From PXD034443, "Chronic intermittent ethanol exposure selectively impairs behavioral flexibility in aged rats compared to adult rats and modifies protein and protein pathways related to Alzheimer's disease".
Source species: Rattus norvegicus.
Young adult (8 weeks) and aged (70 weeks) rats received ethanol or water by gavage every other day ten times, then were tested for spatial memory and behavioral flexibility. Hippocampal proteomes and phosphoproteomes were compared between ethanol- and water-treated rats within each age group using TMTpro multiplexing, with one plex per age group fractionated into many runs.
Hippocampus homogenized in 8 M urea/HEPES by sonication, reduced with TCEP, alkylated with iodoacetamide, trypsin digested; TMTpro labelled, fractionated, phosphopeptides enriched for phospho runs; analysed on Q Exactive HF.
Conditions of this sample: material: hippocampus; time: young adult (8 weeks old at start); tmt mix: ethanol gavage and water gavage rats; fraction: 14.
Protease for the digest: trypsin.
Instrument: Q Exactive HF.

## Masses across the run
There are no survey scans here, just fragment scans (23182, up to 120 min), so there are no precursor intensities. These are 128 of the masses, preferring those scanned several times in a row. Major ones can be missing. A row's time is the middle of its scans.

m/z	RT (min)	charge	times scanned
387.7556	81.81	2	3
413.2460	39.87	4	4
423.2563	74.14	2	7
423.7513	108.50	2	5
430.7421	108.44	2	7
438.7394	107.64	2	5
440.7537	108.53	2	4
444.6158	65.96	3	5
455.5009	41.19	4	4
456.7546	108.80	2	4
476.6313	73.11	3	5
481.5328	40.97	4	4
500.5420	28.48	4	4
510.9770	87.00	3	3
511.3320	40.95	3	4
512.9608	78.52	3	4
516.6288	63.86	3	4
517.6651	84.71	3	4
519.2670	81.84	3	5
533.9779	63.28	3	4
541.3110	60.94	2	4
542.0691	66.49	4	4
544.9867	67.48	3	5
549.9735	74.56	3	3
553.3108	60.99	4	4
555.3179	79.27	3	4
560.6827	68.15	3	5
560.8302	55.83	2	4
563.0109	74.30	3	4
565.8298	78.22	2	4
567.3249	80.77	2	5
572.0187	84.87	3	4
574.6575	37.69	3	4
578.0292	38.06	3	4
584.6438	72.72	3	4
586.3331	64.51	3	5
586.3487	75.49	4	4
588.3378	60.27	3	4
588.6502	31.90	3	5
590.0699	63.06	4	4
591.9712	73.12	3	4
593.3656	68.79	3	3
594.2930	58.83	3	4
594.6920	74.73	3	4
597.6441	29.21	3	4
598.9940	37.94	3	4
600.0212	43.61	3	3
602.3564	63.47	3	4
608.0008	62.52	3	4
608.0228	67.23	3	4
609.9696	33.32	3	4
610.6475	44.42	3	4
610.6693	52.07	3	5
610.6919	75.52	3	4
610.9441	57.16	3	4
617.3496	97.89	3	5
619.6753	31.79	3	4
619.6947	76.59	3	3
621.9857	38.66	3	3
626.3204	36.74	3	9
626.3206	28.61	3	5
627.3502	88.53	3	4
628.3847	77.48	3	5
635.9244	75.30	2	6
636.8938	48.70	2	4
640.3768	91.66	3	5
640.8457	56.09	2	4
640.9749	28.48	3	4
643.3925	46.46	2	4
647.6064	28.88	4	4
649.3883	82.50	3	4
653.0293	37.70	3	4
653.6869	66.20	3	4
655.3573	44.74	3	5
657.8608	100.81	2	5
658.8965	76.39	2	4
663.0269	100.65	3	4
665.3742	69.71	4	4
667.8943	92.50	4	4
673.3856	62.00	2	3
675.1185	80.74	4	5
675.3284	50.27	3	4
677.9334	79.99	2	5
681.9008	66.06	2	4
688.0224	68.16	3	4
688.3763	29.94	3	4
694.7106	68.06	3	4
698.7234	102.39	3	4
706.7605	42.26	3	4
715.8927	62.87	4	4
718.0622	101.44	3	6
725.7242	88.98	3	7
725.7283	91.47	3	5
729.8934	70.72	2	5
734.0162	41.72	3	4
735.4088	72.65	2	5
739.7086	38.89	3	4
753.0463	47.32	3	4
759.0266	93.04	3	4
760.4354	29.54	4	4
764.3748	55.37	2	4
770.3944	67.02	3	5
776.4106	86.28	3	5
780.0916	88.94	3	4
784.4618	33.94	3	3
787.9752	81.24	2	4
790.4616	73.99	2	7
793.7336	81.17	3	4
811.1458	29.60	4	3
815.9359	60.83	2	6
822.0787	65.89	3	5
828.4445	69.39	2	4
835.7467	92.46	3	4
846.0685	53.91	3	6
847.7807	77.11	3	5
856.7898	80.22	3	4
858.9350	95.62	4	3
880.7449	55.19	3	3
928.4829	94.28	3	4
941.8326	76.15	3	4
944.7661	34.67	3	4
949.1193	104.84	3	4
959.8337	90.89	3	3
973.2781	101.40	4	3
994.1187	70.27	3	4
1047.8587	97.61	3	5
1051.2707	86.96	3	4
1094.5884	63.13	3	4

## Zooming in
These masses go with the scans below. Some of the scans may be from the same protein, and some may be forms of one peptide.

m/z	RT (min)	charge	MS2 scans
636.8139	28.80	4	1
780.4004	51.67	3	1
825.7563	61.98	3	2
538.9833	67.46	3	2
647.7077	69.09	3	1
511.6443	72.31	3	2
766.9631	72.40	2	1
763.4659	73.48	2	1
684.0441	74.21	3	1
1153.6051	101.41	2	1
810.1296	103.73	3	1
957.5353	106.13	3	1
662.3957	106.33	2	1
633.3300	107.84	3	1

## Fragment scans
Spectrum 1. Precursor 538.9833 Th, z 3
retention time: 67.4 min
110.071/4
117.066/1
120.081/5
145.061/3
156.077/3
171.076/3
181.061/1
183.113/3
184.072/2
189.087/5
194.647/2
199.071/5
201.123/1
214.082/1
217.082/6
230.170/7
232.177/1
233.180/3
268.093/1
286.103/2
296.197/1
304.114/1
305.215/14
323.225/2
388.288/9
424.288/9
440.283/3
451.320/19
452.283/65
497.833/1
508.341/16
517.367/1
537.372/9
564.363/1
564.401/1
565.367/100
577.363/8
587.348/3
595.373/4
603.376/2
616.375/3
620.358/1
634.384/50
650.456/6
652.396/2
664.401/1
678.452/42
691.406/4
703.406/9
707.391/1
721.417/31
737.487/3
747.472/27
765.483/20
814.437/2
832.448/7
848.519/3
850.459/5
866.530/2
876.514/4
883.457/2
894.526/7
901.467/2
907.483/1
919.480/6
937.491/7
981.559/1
Assignments: immonium F 120.081 | whole tag 305.215 | y_1 451.320 | y_2 508.341 | y_3 565.367 | y_4 678.452 | b_6-H2O 919.480 | b_6 937.491
Peptide call: [TMTpro]-VAFEADLGGK[TMTpro] [outside chance]
From: MAM and LDL receptor class A domain containing 1 (Malrd1, A0A0G2K9H4), if the peptide is right

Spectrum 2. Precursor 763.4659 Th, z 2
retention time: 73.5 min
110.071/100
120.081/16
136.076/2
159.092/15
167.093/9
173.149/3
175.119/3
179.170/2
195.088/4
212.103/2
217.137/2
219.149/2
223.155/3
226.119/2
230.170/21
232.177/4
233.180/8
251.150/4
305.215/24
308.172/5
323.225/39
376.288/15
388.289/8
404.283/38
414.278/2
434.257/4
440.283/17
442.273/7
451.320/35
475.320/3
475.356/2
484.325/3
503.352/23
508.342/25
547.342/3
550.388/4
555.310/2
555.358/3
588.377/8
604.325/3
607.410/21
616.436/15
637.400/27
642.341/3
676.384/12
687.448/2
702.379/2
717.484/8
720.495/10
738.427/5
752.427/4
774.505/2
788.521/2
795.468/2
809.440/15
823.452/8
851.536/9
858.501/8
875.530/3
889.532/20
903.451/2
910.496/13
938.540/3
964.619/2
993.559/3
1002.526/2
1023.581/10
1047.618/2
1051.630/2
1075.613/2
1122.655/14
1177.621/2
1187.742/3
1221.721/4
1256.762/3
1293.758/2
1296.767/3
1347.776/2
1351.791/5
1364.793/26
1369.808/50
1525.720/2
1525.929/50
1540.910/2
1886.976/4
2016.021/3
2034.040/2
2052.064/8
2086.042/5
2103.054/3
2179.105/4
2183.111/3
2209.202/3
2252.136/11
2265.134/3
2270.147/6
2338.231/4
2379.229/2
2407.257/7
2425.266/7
Assignments: immonium W 159.092 | whole tag 305.215 | a_1 376.288 | b_1 404.283 | y_1 451.320 | a_2 475.356 | b_2 503.352 | b_3 616.436 | y_2 637.400 | b_4 717.484 | y_3 752.427 | b_5 774.505 | b_6 889.532 | y_5 910.496 | y_6 1023.581 | a_7 1047.618 | b_7 1075.613 | y_7 1122.655 | p 1525.929
Peptide call: [TMTpro]-VVLTGDWK[TMTpro] [secure]
From: Phosphatidylserine decarboxylase proenzyme, mitochondrial (Pisd, D3ZAW2)

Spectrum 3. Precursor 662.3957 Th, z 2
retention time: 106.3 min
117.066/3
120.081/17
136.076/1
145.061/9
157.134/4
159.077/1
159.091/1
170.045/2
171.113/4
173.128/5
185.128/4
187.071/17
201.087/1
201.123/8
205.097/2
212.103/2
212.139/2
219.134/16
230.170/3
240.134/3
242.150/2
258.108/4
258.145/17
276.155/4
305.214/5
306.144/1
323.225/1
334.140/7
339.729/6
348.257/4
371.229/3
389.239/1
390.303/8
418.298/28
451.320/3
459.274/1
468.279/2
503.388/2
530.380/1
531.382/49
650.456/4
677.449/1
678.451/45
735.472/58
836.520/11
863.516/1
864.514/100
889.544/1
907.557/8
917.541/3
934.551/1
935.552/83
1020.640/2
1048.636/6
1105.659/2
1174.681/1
Assignments: int. GS-CO 117.066 | immonium F 120.081 | int. GS 145.061 | int. AL-CO 157.134 | int. GE-CO 159.077 | int. LG 171.113 | int. AL 185.128 | int. GE 187.071 | int. EA 201.087 | y_2-H2O 201.123 | int. FG 205.097 | y_2 219.134 | int. ALG 242.150 | int. GEA 258.108 | y_3-H2O 258.145 | y_3 276.155 | whole tag 305.214 | int. FGE 334.140 | y_4-H2O 371.229 | y_4 389.239 | a_1 390.303 | b_1 418.298 | a_2 503.388 | b_2 531.382 | a_3 650.456 | b_3 678.451 | b_4 735.472 | a_5 836.520 | b_5 864.514 | a_6 907.557 | b_6-H2O 917.541 | b_6 935.552 | a_7 1020.640 | b_7 1048.636 | b_8 1105.659 | b_9-H2O 1174.681
Peptide call: [TMTpro]-ILFGEALGSL [secure]
From: Phosphatidylserine decarboxylase proenzyme, mitochondrial (Pisd, D3ZAW2)

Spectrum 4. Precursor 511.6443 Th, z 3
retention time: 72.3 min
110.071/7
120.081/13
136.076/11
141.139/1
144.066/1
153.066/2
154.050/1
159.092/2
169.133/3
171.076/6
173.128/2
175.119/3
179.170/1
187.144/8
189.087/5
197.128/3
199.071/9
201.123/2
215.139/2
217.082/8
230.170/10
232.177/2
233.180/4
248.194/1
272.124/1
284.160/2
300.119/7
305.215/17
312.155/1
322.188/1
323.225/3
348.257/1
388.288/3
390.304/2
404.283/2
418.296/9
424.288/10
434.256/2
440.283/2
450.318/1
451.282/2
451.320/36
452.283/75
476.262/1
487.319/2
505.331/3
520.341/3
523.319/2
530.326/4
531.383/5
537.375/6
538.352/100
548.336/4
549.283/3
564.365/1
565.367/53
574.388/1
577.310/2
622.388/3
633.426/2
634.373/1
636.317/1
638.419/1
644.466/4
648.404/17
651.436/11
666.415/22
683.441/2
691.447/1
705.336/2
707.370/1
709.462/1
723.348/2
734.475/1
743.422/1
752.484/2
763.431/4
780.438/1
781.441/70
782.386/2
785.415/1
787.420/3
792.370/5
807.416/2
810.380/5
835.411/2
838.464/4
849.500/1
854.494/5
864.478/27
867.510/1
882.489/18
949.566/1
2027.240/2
Assignments: immonium F 120.081 | int. LS-CO 173.128 | int. IT-CO 187.144 | int. TD-CO 189.087 | int. IT-H2O 197.128 | int. TD-H2O 199.071 | int. LS 201.123 | int. IT 215.139 | int. TD 217.082 | whole tag 305.215 | a_1 424.288 | y_5 2+ 434.256 | y_1 451.320 | b_1 452.283 | y_2-H2O 520.341 | a_2 537.375 | y_2 538.352 | b_2 565.367 | y_3-H2O 633.426 | a_3 638.419 | b_3-H2O 648.404 | y_3 651.436 | b_3 666.415 | y_4-H2O 734.475 | y_4 752.484 | b_4-H2O 763.431 | b_4 781.441 | y_5-H2O 849.500 | a_5 854.494 | b_5-H2O 864.478 | y_5 867.510 | b_5 882.489
Peptide call: [TMTpro]-FITDTLSK[TMTpro] [secure]
From: DNA polymerase beta (Polb, P06766)

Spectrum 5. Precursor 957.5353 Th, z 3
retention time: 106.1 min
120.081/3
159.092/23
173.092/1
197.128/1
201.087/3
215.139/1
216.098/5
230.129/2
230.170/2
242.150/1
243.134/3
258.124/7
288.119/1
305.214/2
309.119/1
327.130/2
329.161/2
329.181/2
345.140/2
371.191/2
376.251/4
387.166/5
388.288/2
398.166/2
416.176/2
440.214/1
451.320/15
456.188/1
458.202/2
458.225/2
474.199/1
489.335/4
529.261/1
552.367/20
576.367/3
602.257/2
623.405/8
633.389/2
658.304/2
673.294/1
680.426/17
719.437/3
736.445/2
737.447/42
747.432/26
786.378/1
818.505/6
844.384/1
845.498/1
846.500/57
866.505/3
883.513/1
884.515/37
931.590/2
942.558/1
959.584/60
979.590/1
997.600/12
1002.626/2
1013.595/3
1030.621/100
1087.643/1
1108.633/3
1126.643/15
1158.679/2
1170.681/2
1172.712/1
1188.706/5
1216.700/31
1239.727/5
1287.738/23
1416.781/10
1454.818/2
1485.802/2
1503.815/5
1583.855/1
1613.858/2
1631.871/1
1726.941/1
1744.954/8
Assignments: immonium F 120.081 | immonium W 159.092 | int. AT 173.092 | int. AE 201.087 | int. IE-CO 215.139 | int. SQ 216.098 | int. AW-CO 230.129 | int. QI 242.150 | int. IE 243.134 | int. AW 258.124 | int. AES 288.119 | whole tag 305.214 | int. ESQ-H2O 327.130 | int. AWA 329.161 | int. SQI 329.181 | int. ESQ 345.140 | int. QIE 371.191 | b_1 376.251 | int. WAE 387.166 | int. AESQ 416.176 | y_1 451.320 | int. AWAE 458.202 | int. ESQI 458.225 | int. WAES 474.199 | b_2 489.335 | y_2 552.367 | b_3 576.367 | y_3 623.405 | b_4 633.389 | y_4 680.426 | y_5-H2O 719.437 | y_5 737.447 | b_5 747.432 | a_6 818.505 | b_6 846.500 | y_6-H2O 866.505 | y_6 884.515 | a_7 931.590 | b_7-NH3 942.558 | b_7 959.584 | y_7-H2O 979.590 | y_7 997.600 | a_8 1002.626 | b_8-NH3 1013.595 | b_8 1030.621 | y_8-H2O 1108.633 | y_8 1126.643 | a_9 1188.706 | b_9 1216.700 | y_9 1239.727 | b_10 1287.738 | b_11 1416.781 | y_11 1454.818 | b_12-H2O 1485.802 | b_12 1503.815 | y_12 1583.855 | b_13-H2O 1613.858 | b_13 1631.871 | b_14-H2O 1726.941 | b_14 1744.954
Peptide call: [TMTpro]-ALSGNVIAWAESQIEIFGGATK[TMTpro] [secure]
From: Neuronal pentraxin-1 (Nptx1, P47971)

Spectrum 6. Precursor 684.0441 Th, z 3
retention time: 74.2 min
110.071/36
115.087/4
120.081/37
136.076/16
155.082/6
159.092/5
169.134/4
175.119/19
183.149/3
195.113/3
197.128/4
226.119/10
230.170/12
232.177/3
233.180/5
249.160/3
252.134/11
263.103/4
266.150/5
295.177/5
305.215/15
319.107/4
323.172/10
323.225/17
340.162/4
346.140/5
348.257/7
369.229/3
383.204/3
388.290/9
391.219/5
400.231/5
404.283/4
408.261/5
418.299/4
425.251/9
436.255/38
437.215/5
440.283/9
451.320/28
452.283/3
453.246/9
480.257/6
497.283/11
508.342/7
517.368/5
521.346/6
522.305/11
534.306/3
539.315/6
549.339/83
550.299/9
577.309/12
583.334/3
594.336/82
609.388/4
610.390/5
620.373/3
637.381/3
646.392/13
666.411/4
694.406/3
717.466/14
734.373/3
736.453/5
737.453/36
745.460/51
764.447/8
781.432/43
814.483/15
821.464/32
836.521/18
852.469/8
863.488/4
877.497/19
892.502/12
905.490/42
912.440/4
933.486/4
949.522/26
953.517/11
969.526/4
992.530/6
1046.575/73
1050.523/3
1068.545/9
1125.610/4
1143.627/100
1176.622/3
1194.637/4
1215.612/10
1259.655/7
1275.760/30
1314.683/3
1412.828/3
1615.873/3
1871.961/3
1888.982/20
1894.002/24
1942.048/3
Assignments: int. PG 155.082 | int. PV-CO 169.134 | y_1 175.119 | int. PP 195.113 | int. PV 197.128 | int. PQ 226.119 | int. PPG 252.134 | whole tag 305.215 | int. PPQ 323.172 | int. PGAGG 340.162 | y_3-NH3 383.204 | y_3 400.231 | a_1 408.261 | b_1 436.255 | int. PPGAGG 437.215 | int. PGAGGL 453.246 | y_4-NH3 480.257 | y_4 497.283 | a_2 521.346 | b_2 549.339 | y_5-NH3 577.309 | y_5 594.336 | b_3 646.392 | a_4 717.466 | b_4 745.460 | y_7 764.447 | y_8 821.464 | a_5 877.497 | y_9 892.502 | b_5 905.490 | y_10 949.522 | y_11 1046.575 | y_12 1143.627
Peptide call: [TMTpro]-MLPVC[Carbamidomethyl]PPGAGGLPPPQR picked at isotope +2 [secure]
From: P-type phospholipid transporter (Abca1, A0A8I5ZLK5)

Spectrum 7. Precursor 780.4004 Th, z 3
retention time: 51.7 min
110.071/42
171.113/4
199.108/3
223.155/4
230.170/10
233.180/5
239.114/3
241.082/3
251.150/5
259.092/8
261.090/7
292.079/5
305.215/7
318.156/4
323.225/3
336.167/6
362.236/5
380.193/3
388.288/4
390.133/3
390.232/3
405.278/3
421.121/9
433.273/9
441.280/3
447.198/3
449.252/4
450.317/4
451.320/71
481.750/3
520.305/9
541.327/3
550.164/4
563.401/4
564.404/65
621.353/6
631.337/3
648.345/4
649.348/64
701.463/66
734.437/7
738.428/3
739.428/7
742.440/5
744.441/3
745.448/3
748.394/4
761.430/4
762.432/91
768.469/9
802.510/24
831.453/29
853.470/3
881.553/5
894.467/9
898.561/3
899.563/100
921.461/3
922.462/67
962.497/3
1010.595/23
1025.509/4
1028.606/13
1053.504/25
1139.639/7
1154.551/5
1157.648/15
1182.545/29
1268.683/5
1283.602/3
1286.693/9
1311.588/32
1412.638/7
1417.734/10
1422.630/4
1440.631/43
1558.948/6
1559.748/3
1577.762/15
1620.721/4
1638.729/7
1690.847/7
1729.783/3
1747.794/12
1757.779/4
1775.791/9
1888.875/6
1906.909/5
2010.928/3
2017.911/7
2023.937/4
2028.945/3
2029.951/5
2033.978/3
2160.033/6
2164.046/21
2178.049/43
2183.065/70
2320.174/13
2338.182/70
Assignments: immonium H 110.071 | int. PT-CO 171.113 | int. PT 199.108 | int. HL-CO 223.155 | int. TH 239.114 | int. EE-H2O 241.082 | int. HL 251.150 | int. EE 259.092 | int. ME 261.090 | int. C[Carbamidomethyl]M 292.079 | whole tag 305.215 | int. PTH-H2O 318.156 | int. PTH 336.167 | b_1 362.236 | int. MEE 390.133 | a_2 405.278 | int. C[Carbamidomethyl]ME 421.121 | b_2 433.273 | y_5-H2O 2+ 441.280 | int. PTHL 449.252 | y_1 451.320 | b_3 520.305 | int. C[Carbamidomethyl]MEE 550.164 | y_2 564.404 | a_4 621.353 | b_4-H2O 631.337 | b_4 649.348 | y_3 701.463 | a_5 734.437 | b_5 762.432 | y_4 802.510 | y_5-H2O 881.553 | a_6 894.467 | y_5 899.563 | b_6 922.462 | y_6-H2O 1010.595 | a_7 1025.509 | y_6 1028.606 | b_7 1053.504 | y_7-H2O 1139.639 | a_8 1154.551 | y_7 1157.648 | b_8 1182.545 | y_8-H2O 1268.683 | y_8 1286.693 | b_9 1311.588 | a_10 1412.638 | y_9 1417.734 | b_10-H2O 1422.630 | b_10 1440.631 | y_10-H2O 1559.748 | y_10 1577.762 | b_12-H2O 1620.721 | b_12 1638.729 | y_11 1690.847 | a_13 1747.794 | b_13-H2O 1757.779 | b_13 1775.791 | b_14 1888.875 | y_13 1906.909
Peptide call: [TMTpro]-GASEIC[Carbamidomethyl]MEEEPTHLK[TMTpro] [secure]
From: P-type phospholipid transporter (Abca1, A0A8I5ZLK5)

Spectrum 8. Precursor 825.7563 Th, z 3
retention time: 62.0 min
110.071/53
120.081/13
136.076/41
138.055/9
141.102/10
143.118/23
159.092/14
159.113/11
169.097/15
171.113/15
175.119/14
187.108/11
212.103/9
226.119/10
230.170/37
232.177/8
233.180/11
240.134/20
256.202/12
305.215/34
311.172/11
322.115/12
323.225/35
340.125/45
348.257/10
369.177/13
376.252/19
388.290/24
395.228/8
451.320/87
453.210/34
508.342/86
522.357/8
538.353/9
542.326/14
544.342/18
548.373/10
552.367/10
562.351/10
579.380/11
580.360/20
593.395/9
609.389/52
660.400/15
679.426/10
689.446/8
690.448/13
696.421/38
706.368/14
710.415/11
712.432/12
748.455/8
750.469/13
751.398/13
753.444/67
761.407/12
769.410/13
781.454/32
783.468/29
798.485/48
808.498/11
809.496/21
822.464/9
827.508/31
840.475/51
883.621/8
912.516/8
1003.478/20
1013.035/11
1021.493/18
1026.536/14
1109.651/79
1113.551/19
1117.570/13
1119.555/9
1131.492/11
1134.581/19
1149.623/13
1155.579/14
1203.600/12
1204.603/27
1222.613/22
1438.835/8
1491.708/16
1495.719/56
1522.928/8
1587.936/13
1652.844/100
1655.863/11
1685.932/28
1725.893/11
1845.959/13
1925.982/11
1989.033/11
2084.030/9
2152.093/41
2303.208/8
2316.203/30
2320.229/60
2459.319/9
Assignments: immonium H 110.071 | whole tag 305.215 | b_3-H2O 322.115 | b_3 340.125 | int. PPLS 395.228 | y_1 451.320 | b_4 453.210 | y_2 508.342 | y_3 609.389 | y_4 696.421 | y_5 753.444 | y_6-H2O 822.464 | y_6 840.475 | b_10-H2O 1003.478 | b_10 1021.493 | y_8 1026.536 | b_11 1134.581 | y_9 1155.579 | b_12-H2O 1203.600
Peptide call: DSHLPPLSSSLSVEDASGSTGK[TMTpro] [secure]
From: Regulator of G-protein signaling 14 (Rgs14, O08773)

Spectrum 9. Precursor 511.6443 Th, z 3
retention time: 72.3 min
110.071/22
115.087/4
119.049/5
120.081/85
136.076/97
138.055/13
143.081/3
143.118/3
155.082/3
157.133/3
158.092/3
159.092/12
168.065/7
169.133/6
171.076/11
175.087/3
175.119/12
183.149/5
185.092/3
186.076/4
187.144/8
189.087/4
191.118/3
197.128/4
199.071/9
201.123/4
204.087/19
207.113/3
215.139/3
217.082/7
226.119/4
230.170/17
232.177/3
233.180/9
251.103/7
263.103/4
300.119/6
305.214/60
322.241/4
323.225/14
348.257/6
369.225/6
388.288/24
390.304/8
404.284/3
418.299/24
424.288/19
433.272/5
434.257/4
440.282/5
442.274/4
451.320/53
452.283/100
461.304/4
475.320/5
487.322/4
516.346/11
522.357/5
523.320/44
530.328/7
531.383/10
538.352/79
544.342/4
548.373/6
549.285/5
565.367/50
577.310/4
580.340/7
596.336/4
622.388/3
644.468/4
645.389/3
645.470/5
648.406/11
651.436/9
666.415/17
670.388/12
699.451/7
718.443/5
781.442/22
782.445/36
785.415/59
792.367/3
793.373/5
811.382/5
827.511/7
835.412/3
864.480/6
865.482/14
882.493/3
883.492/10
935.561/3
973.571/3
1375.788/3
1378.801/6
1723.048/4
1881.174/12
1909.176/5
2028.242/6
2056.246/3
Same precursor as scan 4 and at about the same time. The peaks in common include that scan's b_2, b_3, b_4, b_5, y_1, y_2, y_3 and y_5 2+.
Assignments: immonium F 120.081 | whole tag 305.214 | a_1 424.288 | y_5 2+ 434.257 | y_1 451.320 | b_1 452.283 | y_2 538.352 | b_2 565.367 | b_3-H2O 648.406 | y_3 651.436 | b_3 666.415 | b_4 781.442 | b_5-H2O 864.480 | b_5 882.493
Peptide call: [TMTpro]-FITDTLSK[TMTpro] [secure]
From: DNA polymerase beta (Polb, P06766)

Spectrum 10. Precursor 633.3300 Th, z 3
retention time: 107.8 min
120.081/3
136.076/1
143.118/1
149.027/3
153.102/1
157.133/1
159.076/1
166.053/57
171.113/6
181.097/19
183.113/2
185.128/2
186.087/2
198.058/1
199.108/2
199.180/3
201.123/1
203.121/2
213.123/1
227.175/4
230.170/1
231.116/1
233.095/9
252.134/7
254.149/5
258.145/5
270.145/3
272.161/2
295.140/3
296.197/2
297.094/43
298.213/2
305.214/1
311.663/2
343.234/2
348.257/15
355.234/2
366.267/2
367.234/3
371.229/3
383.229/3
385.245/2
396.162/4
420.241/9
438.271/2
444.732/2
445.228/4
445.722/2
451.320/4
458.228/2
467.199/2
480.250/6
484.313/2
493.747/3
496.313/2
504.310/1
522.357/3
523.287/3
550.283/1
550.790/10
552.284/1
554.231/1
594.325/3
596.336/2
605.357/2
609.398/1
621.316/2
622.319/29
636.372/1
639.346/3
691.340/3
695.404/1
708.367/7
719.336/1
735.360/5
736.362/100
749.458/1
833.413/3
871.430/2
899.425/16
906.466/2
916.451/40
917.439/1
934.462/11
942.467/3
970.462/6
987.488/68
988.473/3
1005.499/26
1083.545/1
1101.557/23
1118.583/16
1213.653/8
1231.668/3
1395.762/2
Assignments: int. AV-CO 143.118 | int. AL-CO 157.133 | int. SA 159.076 | y_1 166.053 | int. AV 171.113 | int. PT-H2O 181.097 | int. LS-H2O 183.113 | int. AL 185.128 | int. AN 186.087 | int. PT 199.108 | int. LL-CO 199.180 | int. LS 201.123 | int. VM-CO 203.121 | int. LL 227.175 | int. VM 231.116 | y_2-CH4SO 233.095 | int. PTA-H2O 252.134 | int. LSA-H2O 254.149 | int. SAV 258.145 | int. PTA 270.145 | int. LSA 272.161 | y_2 297.094 | int. ALL 298.213 | whole tag 305.214 | int. LSAV 371.229 | int. PTAL 383.229 | int. LLSA 385.245 | y_3 396.162 | b_1 420.241 | y_4 467.199 | int. PTALL 496.313 | a_2 523.287 | y_5 554.231 | a_3 594.325 | int. PTALLL 609.398 | b_3 622.319 | a_4 708.367 | b_4-NH3 719.336 | b_4 736.362 | b_5 833.413 | a_6 906.466 | b_6-H2O 916.451 | b_6-NH3 917.439 | b_6 934.462 | b_7-H2O 987.488 | b_7-NH3 988.473 | b_7 1005.499 | b_8-NH3 1101.557 | b_8 1118.583 | b_9-H2O 1213.653 | b_9 1231.668
Peptide call: [TMTpro]-DMANPTALLLSAVMM[Oxidation] [secure]
From: Isocitrate dehydrogenase [NAD] subunit alpha, mitochondrial (Idh3a, Q99NA5)

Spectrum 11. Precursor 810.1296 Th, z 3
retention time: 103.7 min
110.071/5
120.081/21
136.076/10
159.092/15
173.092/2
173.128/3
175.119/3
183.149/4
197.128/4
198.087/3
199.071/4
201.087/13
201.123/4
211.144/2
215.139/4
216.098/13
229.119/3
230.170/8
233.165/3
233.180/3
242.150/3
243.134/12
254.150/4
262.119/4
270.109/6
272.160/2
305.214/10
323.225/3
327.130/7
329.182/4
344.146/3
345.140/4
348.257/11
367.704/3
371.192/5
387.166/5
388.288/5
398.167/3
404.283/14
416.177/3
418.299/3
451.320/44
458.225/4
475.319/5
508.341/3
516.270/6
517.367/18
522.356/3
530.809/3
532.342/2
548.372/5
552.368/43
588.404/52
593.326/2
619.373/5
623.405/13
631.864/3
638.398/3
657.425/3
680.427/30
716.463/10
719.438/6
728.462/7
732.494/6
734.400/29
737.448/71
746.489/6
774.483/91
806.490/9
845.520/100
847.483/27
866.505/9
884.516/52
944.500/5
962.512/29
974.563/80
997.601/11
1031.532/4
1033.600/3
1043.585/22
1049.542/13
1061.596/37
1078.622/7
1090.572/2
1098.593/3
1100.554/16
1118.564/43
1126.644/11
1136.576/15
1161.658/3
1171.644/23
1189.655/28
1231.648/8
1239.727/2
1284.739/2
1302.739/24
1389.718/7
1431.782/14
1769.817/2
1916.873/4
Against scan 5, the neutral mass is about 442.22 Da lighter. Recurring here: scan 5's y_2, y_3, y_4, y_5, y_6, y_7, y_8 and y_9. Shifted by that mass: scan 5's b_6 to 404.283 (b_1 here), b_7 to 517.367 (b_2 here), b_8 to 588.404 (b_3 here), b_9 to 774.483 (b_4 here), b_10 to 845.520 (b_5 here).
Assignments: immonium F 120.081 | immonium W 159.092 | int. AT 173.092 | int. SQ-H2O 198.087 | int. AE 201.087 | int. IE-CO 215.139 | int. SQ 216.098 | int. QI 242.150 | int. IE 243.134 | int. FGG 262.119 | whole tag 305.214 | int. ESQ-H2O 327.130 | int. SQI 329.182 | int. ESQ 345.140 | int. QIE 371.192 | int. WAE 387.166 | b_1 404.283 | int. AESQ 416.177 | y_1 451.320 | int. ESQI 458.225 | b_2 517.367 | y_2 552.368 | b_3 588.404 | y_3 623.405 | y_4 680.427 | y_5-H2O 719.438 | y_5 737.448 | a_4 746.489 | b_4 774.483 | b_5 845.520 | y_6-H2O 866.505 | y_6 884.516 | b_6 974.563 | y_7 997.601 | a_7 1033.600 | b_7-H2O 1043.585 | b_7 1061.596 | y_8 1126.644 | a_8 1161.658 | b_8-H2O 1171.644 | b_8 1189.655 | y_9 1239.727 | b_9-H2O 1284.739 | b_9 1302.739 | b_10 1431.782
Peptide call: [TMTpro]-VIAWAESQIEIFGGATK[TMTpro] [secure]
From: Neuronal pentraxin-1 (Nptx1, P47971)

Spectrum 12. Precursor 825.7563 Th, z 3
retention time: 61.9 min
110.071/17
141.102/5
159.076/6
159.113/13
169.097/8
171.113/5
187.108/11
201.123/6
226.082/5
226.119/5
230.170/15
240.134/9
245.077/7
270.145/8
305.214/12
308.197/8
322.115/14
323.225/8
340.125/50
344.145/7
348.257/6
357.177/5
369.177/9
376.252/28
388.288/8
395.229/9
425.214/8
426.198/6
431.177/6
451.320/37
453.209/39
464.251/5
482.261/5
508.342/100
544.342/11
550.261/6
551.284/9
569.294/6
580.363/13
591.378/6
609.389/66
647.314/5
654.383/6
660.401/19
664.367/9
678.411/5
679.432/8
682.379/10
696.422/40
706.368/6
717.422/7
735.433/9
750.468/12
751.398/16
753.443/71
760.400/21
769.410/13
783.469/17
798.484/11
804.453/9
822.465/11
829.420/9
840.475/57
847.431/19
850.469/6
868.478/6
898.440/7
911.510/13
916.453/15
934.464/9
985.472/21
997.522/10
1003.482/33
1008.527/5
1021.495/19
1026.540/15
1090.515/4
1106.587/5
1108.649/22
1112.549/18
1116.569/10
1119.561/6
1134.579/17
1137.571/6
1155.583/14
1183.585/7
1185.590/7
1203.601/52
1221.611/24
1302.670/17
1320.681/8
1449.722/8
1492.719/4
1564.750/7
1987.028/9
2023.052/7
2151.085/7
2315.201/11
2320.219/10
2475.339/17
Same precursor as scan 8 and at about the same time. Shared peaks include that scan's y_1, y_2, y_3, y_4, y_5, y_6, y_8 and y_9.
Assignments: immonium H 110.071 | int. AS 159.076 | int. SV-CO 159.113 | int. SV-H2O 169.097 | int. SV 187.108 | int. LS 201.123 | int. ED 245.077 | whole tag 305.214 | int. LPP 308.197 | b_3-H2O 322.115 | b_3 340.125 | int. VED 344.145 | int. PPLS 395.229 | a_4 425.214 | int. SVED 431.177 | y_1 451.320 | b_4 453.209 | int. PPLSS 482.261 | y_2 508.342 | b_5 550.261 | y_9-H2O 2+ 569.294 | y_3-H2O 591.378 | y_3 609.389 | b_6 647.314 | y_4-H2O 678.411 | y_4 696.422 | y_5-H2O 735.433 | y_5 753.443 | b_7 760.400 | y_6-H2O 822.465 | b_8-H2O 829.420 | y_6 840.475 | b_8 847.431 | y_7 911.510 | b_9-H2O 916.453 | b_9 934.464 | b_10-H2O 1003.482 | y_8-H2O 1008.527 | b_10 1021.495 | y_8 1026.540 | a_11 1106.587 | b_11-H2O 1116.569 | b_11 1134.579 | y_9-H2O 1137.571 | y_9 1155.583 | b_12-H2O 1203.601 | b_12 1221.611 | b_13-H2O 1302.670 | b_13 1320.681 | b_14 1449.722 | b_15 1564.750 | y_18 2023.052
Peptide call: DSHLPPLSSSLSVEDASGSTGK[TMTpro] [secure]
From: Regulator of G-protein signaling 14 (Rgs14, O08773)

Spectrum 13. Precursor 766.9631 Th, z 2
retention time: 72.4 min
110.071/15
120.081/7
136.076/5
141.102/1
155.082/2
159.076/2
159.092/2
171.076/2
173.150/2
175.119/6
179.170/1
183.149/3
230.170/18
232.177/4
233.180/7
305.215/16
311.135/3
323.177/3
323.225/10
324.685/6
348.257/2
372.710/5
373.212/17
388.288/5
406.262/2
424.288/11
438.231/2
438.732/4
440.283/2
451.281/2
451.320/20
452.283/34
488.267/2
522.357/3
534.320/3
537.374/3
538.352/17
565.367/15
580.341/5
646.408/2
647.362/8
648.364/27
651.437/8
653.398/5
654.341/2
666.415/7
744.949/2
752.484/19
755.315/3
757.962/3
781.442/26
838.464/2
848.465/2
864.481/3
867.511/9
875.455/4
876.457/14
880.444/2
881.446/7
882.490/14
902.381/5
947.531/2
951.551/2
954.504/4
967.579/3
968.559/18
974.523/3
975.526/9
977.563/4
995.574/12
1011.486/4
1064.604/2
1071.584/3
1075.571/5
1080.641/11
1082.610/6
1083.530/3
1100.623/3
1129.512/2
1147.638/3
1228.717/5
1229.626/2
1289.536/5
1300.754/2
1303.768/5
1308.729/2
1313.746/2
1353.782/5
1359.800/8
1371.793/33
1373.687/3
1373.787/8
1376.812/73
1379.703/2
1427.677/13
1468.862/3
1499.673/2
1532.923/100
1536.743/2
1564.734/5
Same neutral mass as scan 4, in a different charge state and at about the same time. Recurring here: that scan's b_3, b_4, b_5, y_1, y_2, y_3, y_4 and y_5.
Assignments: immonium F 120.081 | whole tag 305.215 | a_1 424.288 | y_1 451.320 | b_1 452.283 | a_2 537.374 | y_2 538.352 | b_2 565.367 | y_3 651.437 | b_3 666.415 | y_4 752.484 | p-H2O 2+ 757.962 | b_4 781.442 | b_5-H2O 864.481 | y_5 867.511 | b_5 882.490 | a_6 967.579 | y_6 968.559 | b_6-H2O 977.563 | b_6 995.574 | b_7-H2O 1064.604 | b_7 1082.610 | p 1532.923
Peptide call: [TMTpro]-FITDTLSK[TMTpro] [secure]
From: DNA polymerase beta (Polb, P06766)

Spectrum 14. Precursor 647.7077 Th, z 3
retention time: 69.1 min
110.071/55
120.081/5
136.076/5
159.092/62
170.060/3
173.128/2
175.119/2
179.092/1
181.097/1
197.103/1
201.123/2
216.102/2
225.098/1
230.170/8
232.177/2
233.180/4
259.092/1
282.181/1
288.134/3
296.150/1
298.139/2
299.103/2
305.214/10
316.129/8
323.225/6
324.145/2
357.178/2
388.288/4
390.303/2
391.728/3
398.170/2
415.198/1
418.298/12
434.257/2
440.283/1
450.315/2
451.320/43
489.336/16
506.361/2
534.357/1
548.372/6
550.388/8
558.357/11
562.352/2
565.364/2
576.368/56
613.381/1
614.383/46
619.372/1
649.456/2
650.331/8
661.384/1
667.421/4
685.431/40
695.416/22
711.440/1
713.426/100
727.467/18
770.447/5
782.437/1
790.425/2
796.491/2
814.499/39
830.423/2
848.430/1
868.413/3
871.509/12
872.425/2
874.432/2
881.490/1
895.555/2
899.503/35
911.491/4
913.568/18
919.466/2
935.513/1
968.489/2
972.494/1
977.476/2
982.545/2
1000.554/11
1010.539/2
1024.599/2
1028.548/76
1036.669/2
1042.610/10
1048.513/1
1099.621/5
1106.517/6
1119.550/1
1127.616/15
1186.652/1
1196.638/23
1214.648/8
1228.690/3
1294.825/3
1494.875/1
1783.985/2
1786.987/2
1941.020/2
Assignments: immonium H 110.071 | immonium Y 136.076 | immonium W 159.092 | int. SL-CO 173.128 | int. SH-CO 197.103 | int. SL 201.123 | int. SH 225.098 | int. WE-CO 288.134 | int. HW-CO 296.150 | whole tag 305.214 | int. WE 316.129 | int. HW 324.145 | a_1 390.303 | int. WEV 415.198 | b_1 418.298 | y_1 451.320 | b_2 489.336 | a_3 548.372 | b_3-H2O 558.357 | b_3 576.368 | y_2 614.383 | a_4 685.431 | b_4-H2O 695.416 | b_4 713.426 | y_3 727.467 | y_4-H2O 796.491 | y_4 814.499 | a_5 871.509 | b_5-H2O 881.490 | y_5-H2O 895.555 | b_5 899.503 | y_5 913.568 | a_6 1000.554 | b_6-H2O 1010.539 | y_6-H2O 1024.599 | b_6 1028.548 | y_6 1042.610 | a_7 1099.621 | b_7 1127.616 | a_8 1186.652 | b_8-H2O 1196.638 | b_8 1214.648 | y_7 1228.690
Peptide call: [TMTpro]-LASHWEVSLYK[TMTpro] [secure]
From: Phosphatidylserine decarboxylase proenzyme, mitochondrial (Pisd, D3ZAW2)

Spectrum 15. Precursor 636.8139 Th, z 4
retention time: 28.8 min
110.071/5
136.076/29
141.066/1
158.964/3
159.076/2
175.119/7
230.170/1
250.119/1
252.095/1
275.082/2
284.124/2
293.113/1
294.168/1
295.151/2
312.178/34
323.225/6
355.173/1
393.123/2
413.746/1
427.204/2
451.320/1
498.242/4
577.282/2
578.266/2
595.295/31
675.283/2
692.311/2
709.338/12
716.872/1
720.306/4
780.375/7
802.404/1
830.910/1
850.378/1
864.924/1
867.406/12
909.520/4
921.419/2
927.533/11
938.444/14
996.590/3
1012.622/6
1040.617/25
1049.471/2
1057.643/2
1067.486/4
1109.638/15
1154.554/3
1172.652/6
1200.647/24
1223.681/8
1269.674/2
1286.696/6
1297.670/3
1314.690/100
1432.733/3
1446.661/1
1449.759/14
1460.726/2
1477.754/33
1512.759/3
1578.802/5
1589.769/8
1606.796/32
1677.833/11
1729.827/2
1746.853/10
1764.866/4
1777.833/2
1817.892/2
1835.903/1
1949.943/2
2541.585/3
Assignments: immonium H 110.071 | immonium Y 136.076 | int. AS-H2O 141.066 | int. AS 159.076 | y_1 175.119 | int. C[Carbamidomethyl]N 275.082 | int. PAD 284.124 | int. YE 293.113 | y_2-H2O 294.168 | y_2-NH3 295.151 | y_2 312.178 | y_6 2+ 355.173 | b_4 2+ 413.746 | y_3 427.204 | y_4 498.242 | y_5-H2O 577.282 | y_5-NH3 578.266 | y_5 595.295 | y_6-NH3 692.311 | y_6 709.338 | y_7 780.375 | b_11-NH3 2+ 830.910 | y_8-NH3 850.378 | y_8 867.406 | b_5-H2O 909.520 | y_9-NH3 921.419 | b_5 927.533 | y_9 938.444 | a_6 1012.622 | b_6 1040.617 | y_10-H2O 1049.471 | y_10 1067.486 | a_7 1172.652 | b_7 1200.647 | a_8 1286.696 | b_8-NH3 1297.670 | b_8 1314.690 | a_9 1449.759 | b_9-NH3 1460.726 | b_9 1477.754 | a_10 1578.802 | b_10-NH3 1589.769 | b_10 1606.796 | b_11 1677.833 | b_12-H2O 1746.853 | b_12 1764.866 | b_13-H2O 1817.892 | b_13 1835.903 | b_14 1949.943
Peptide call: [TMTpro]-RHEVTIC[Carbamidomethyl]NYEASANPADHR [secure]
From: PITH domain-containing protein 1 (Pithd1, A0A8I6AJ04)

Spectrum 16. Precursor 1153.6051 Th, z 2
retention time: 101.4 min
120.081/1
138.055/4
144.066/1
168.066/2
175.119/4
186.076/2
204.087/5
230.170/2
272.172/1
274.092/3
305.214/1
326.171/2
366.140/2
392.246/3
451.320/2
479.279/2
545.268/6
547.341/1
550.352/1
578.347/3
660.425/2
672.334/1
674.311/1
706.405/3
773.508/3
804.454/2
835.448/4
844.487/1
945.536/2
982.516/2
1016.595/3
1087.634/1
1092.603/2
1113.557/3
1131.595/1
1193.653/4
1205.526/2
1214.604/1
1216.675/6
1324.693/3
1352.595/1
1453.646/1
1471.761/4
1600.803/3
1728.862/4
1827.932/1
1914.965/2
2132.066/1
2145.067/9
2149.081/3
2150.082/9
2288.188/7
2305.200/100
Assignments: immonium F 120.081 | y_1 175.119 | whole tag 305.214 | b_1 392.246 | b_2 479.279 | a_3 550.352 | b_3 578.347 | b_4 706.405 | b_5 835.448 | y_7 844.487 | y_8 945.536 | b_6 982.516 | y_9 1092.603 | b_7 1113.557 | y_10 1193.653 | b_8 1214.604 | y_11 1324.693 | y_12 1471.761 | y_13 1600.803 | y_14 1728.862 | y_15 1827.932 | y_16 1914.965
Peptide call: [TMTpro]-SSVQEFMTFTSQLIVER [secure]
From: Synaptobrevin homolog YKT6 (Ykt6, Q5EGY4)

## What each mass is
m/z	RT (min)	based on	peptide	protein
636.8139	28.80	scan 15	[TMTpro]-RHEVTIC[Carbamidomethyl]NYEASANPADHR	Pithd1
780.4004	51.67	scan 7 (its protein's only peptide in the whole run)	[TMTpro]-GASEIC[Carbamidomethyl]MEEEPTHLK[TMTpro]	Abca1 (rests on one peptide)
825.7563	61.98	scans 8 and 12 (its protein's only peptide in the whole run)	DSHLPPLSSSLSVEDASGSTGK[TMTpro]	Rgs14 (rests on one peptide)
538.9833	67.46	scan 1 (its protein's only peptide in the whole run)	[TMTpro]-VAFEADLGGK[TMTpro] (only a guess)	Malrd1, if the peptide is right (rests on one peptide)
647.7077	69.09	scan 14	[TMTpro]-LASHWEVSLYK[TMTpro]	Pisd
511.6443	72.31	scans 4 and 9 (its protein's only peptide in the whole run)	[TMTpro]-FITDTLSK[TMTpro]	Polb (rests on one peptide)
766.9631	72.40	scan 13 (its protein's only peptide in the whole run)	[TMTpro]-FITDTLSK[TMTpro]	Polb (rests on one peptide)
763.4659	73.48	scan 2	[TMTpro]-VVLTGDWK[TMTpro]	Pisd
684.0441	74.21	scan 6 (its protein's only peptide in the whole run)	[TMTpro]-MLPVC[Carbamidomethyl]PPGAGGLPPPQR picked at isotope +2	Abca1 (rests on one peptide)
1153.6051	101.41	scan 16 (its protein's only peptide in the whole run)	[TMTpro]-SSVQEFMTFTSQLIVER	Ykt6 (rests on one peptide)
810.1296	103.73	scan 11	[TMTpro]-VIAWAESQIEIFGGATK[TMTpro]	Nptx1
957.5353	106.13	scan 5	[TMTpro]-ALSGNVIAWAESQIEIFGGATK[TMTpro]	Nptx1
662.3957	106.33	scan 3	[TMTpro]-ILFGEALGSL	Pisd
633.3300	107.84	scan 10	[TMTpro]-DMANPTALLLSAVMM[Oxidation]	Idh3a

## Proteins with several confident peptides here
- Scans 2, 3 and 14: 3 peptides of Phosphatidylserine decarboxylase proenzyme, mitochondrial (Pisd, D3ZAW2). These scans cover residues 99-109, 302-309 and 397-406 of its 406 residues.
- Scans 5 and 11: 2 peptides of Neuronal pentraxin-1 (Nptx1, P47971). These scans cover residues 401-422 of its 432 residues.
- Scans 6 and 7: 2 peptides of P-type phospholipid transporter (Abca1, A0A8I5ZLK5). These scans cover residues 882-896 and 1475-1491 of its 2263 residues.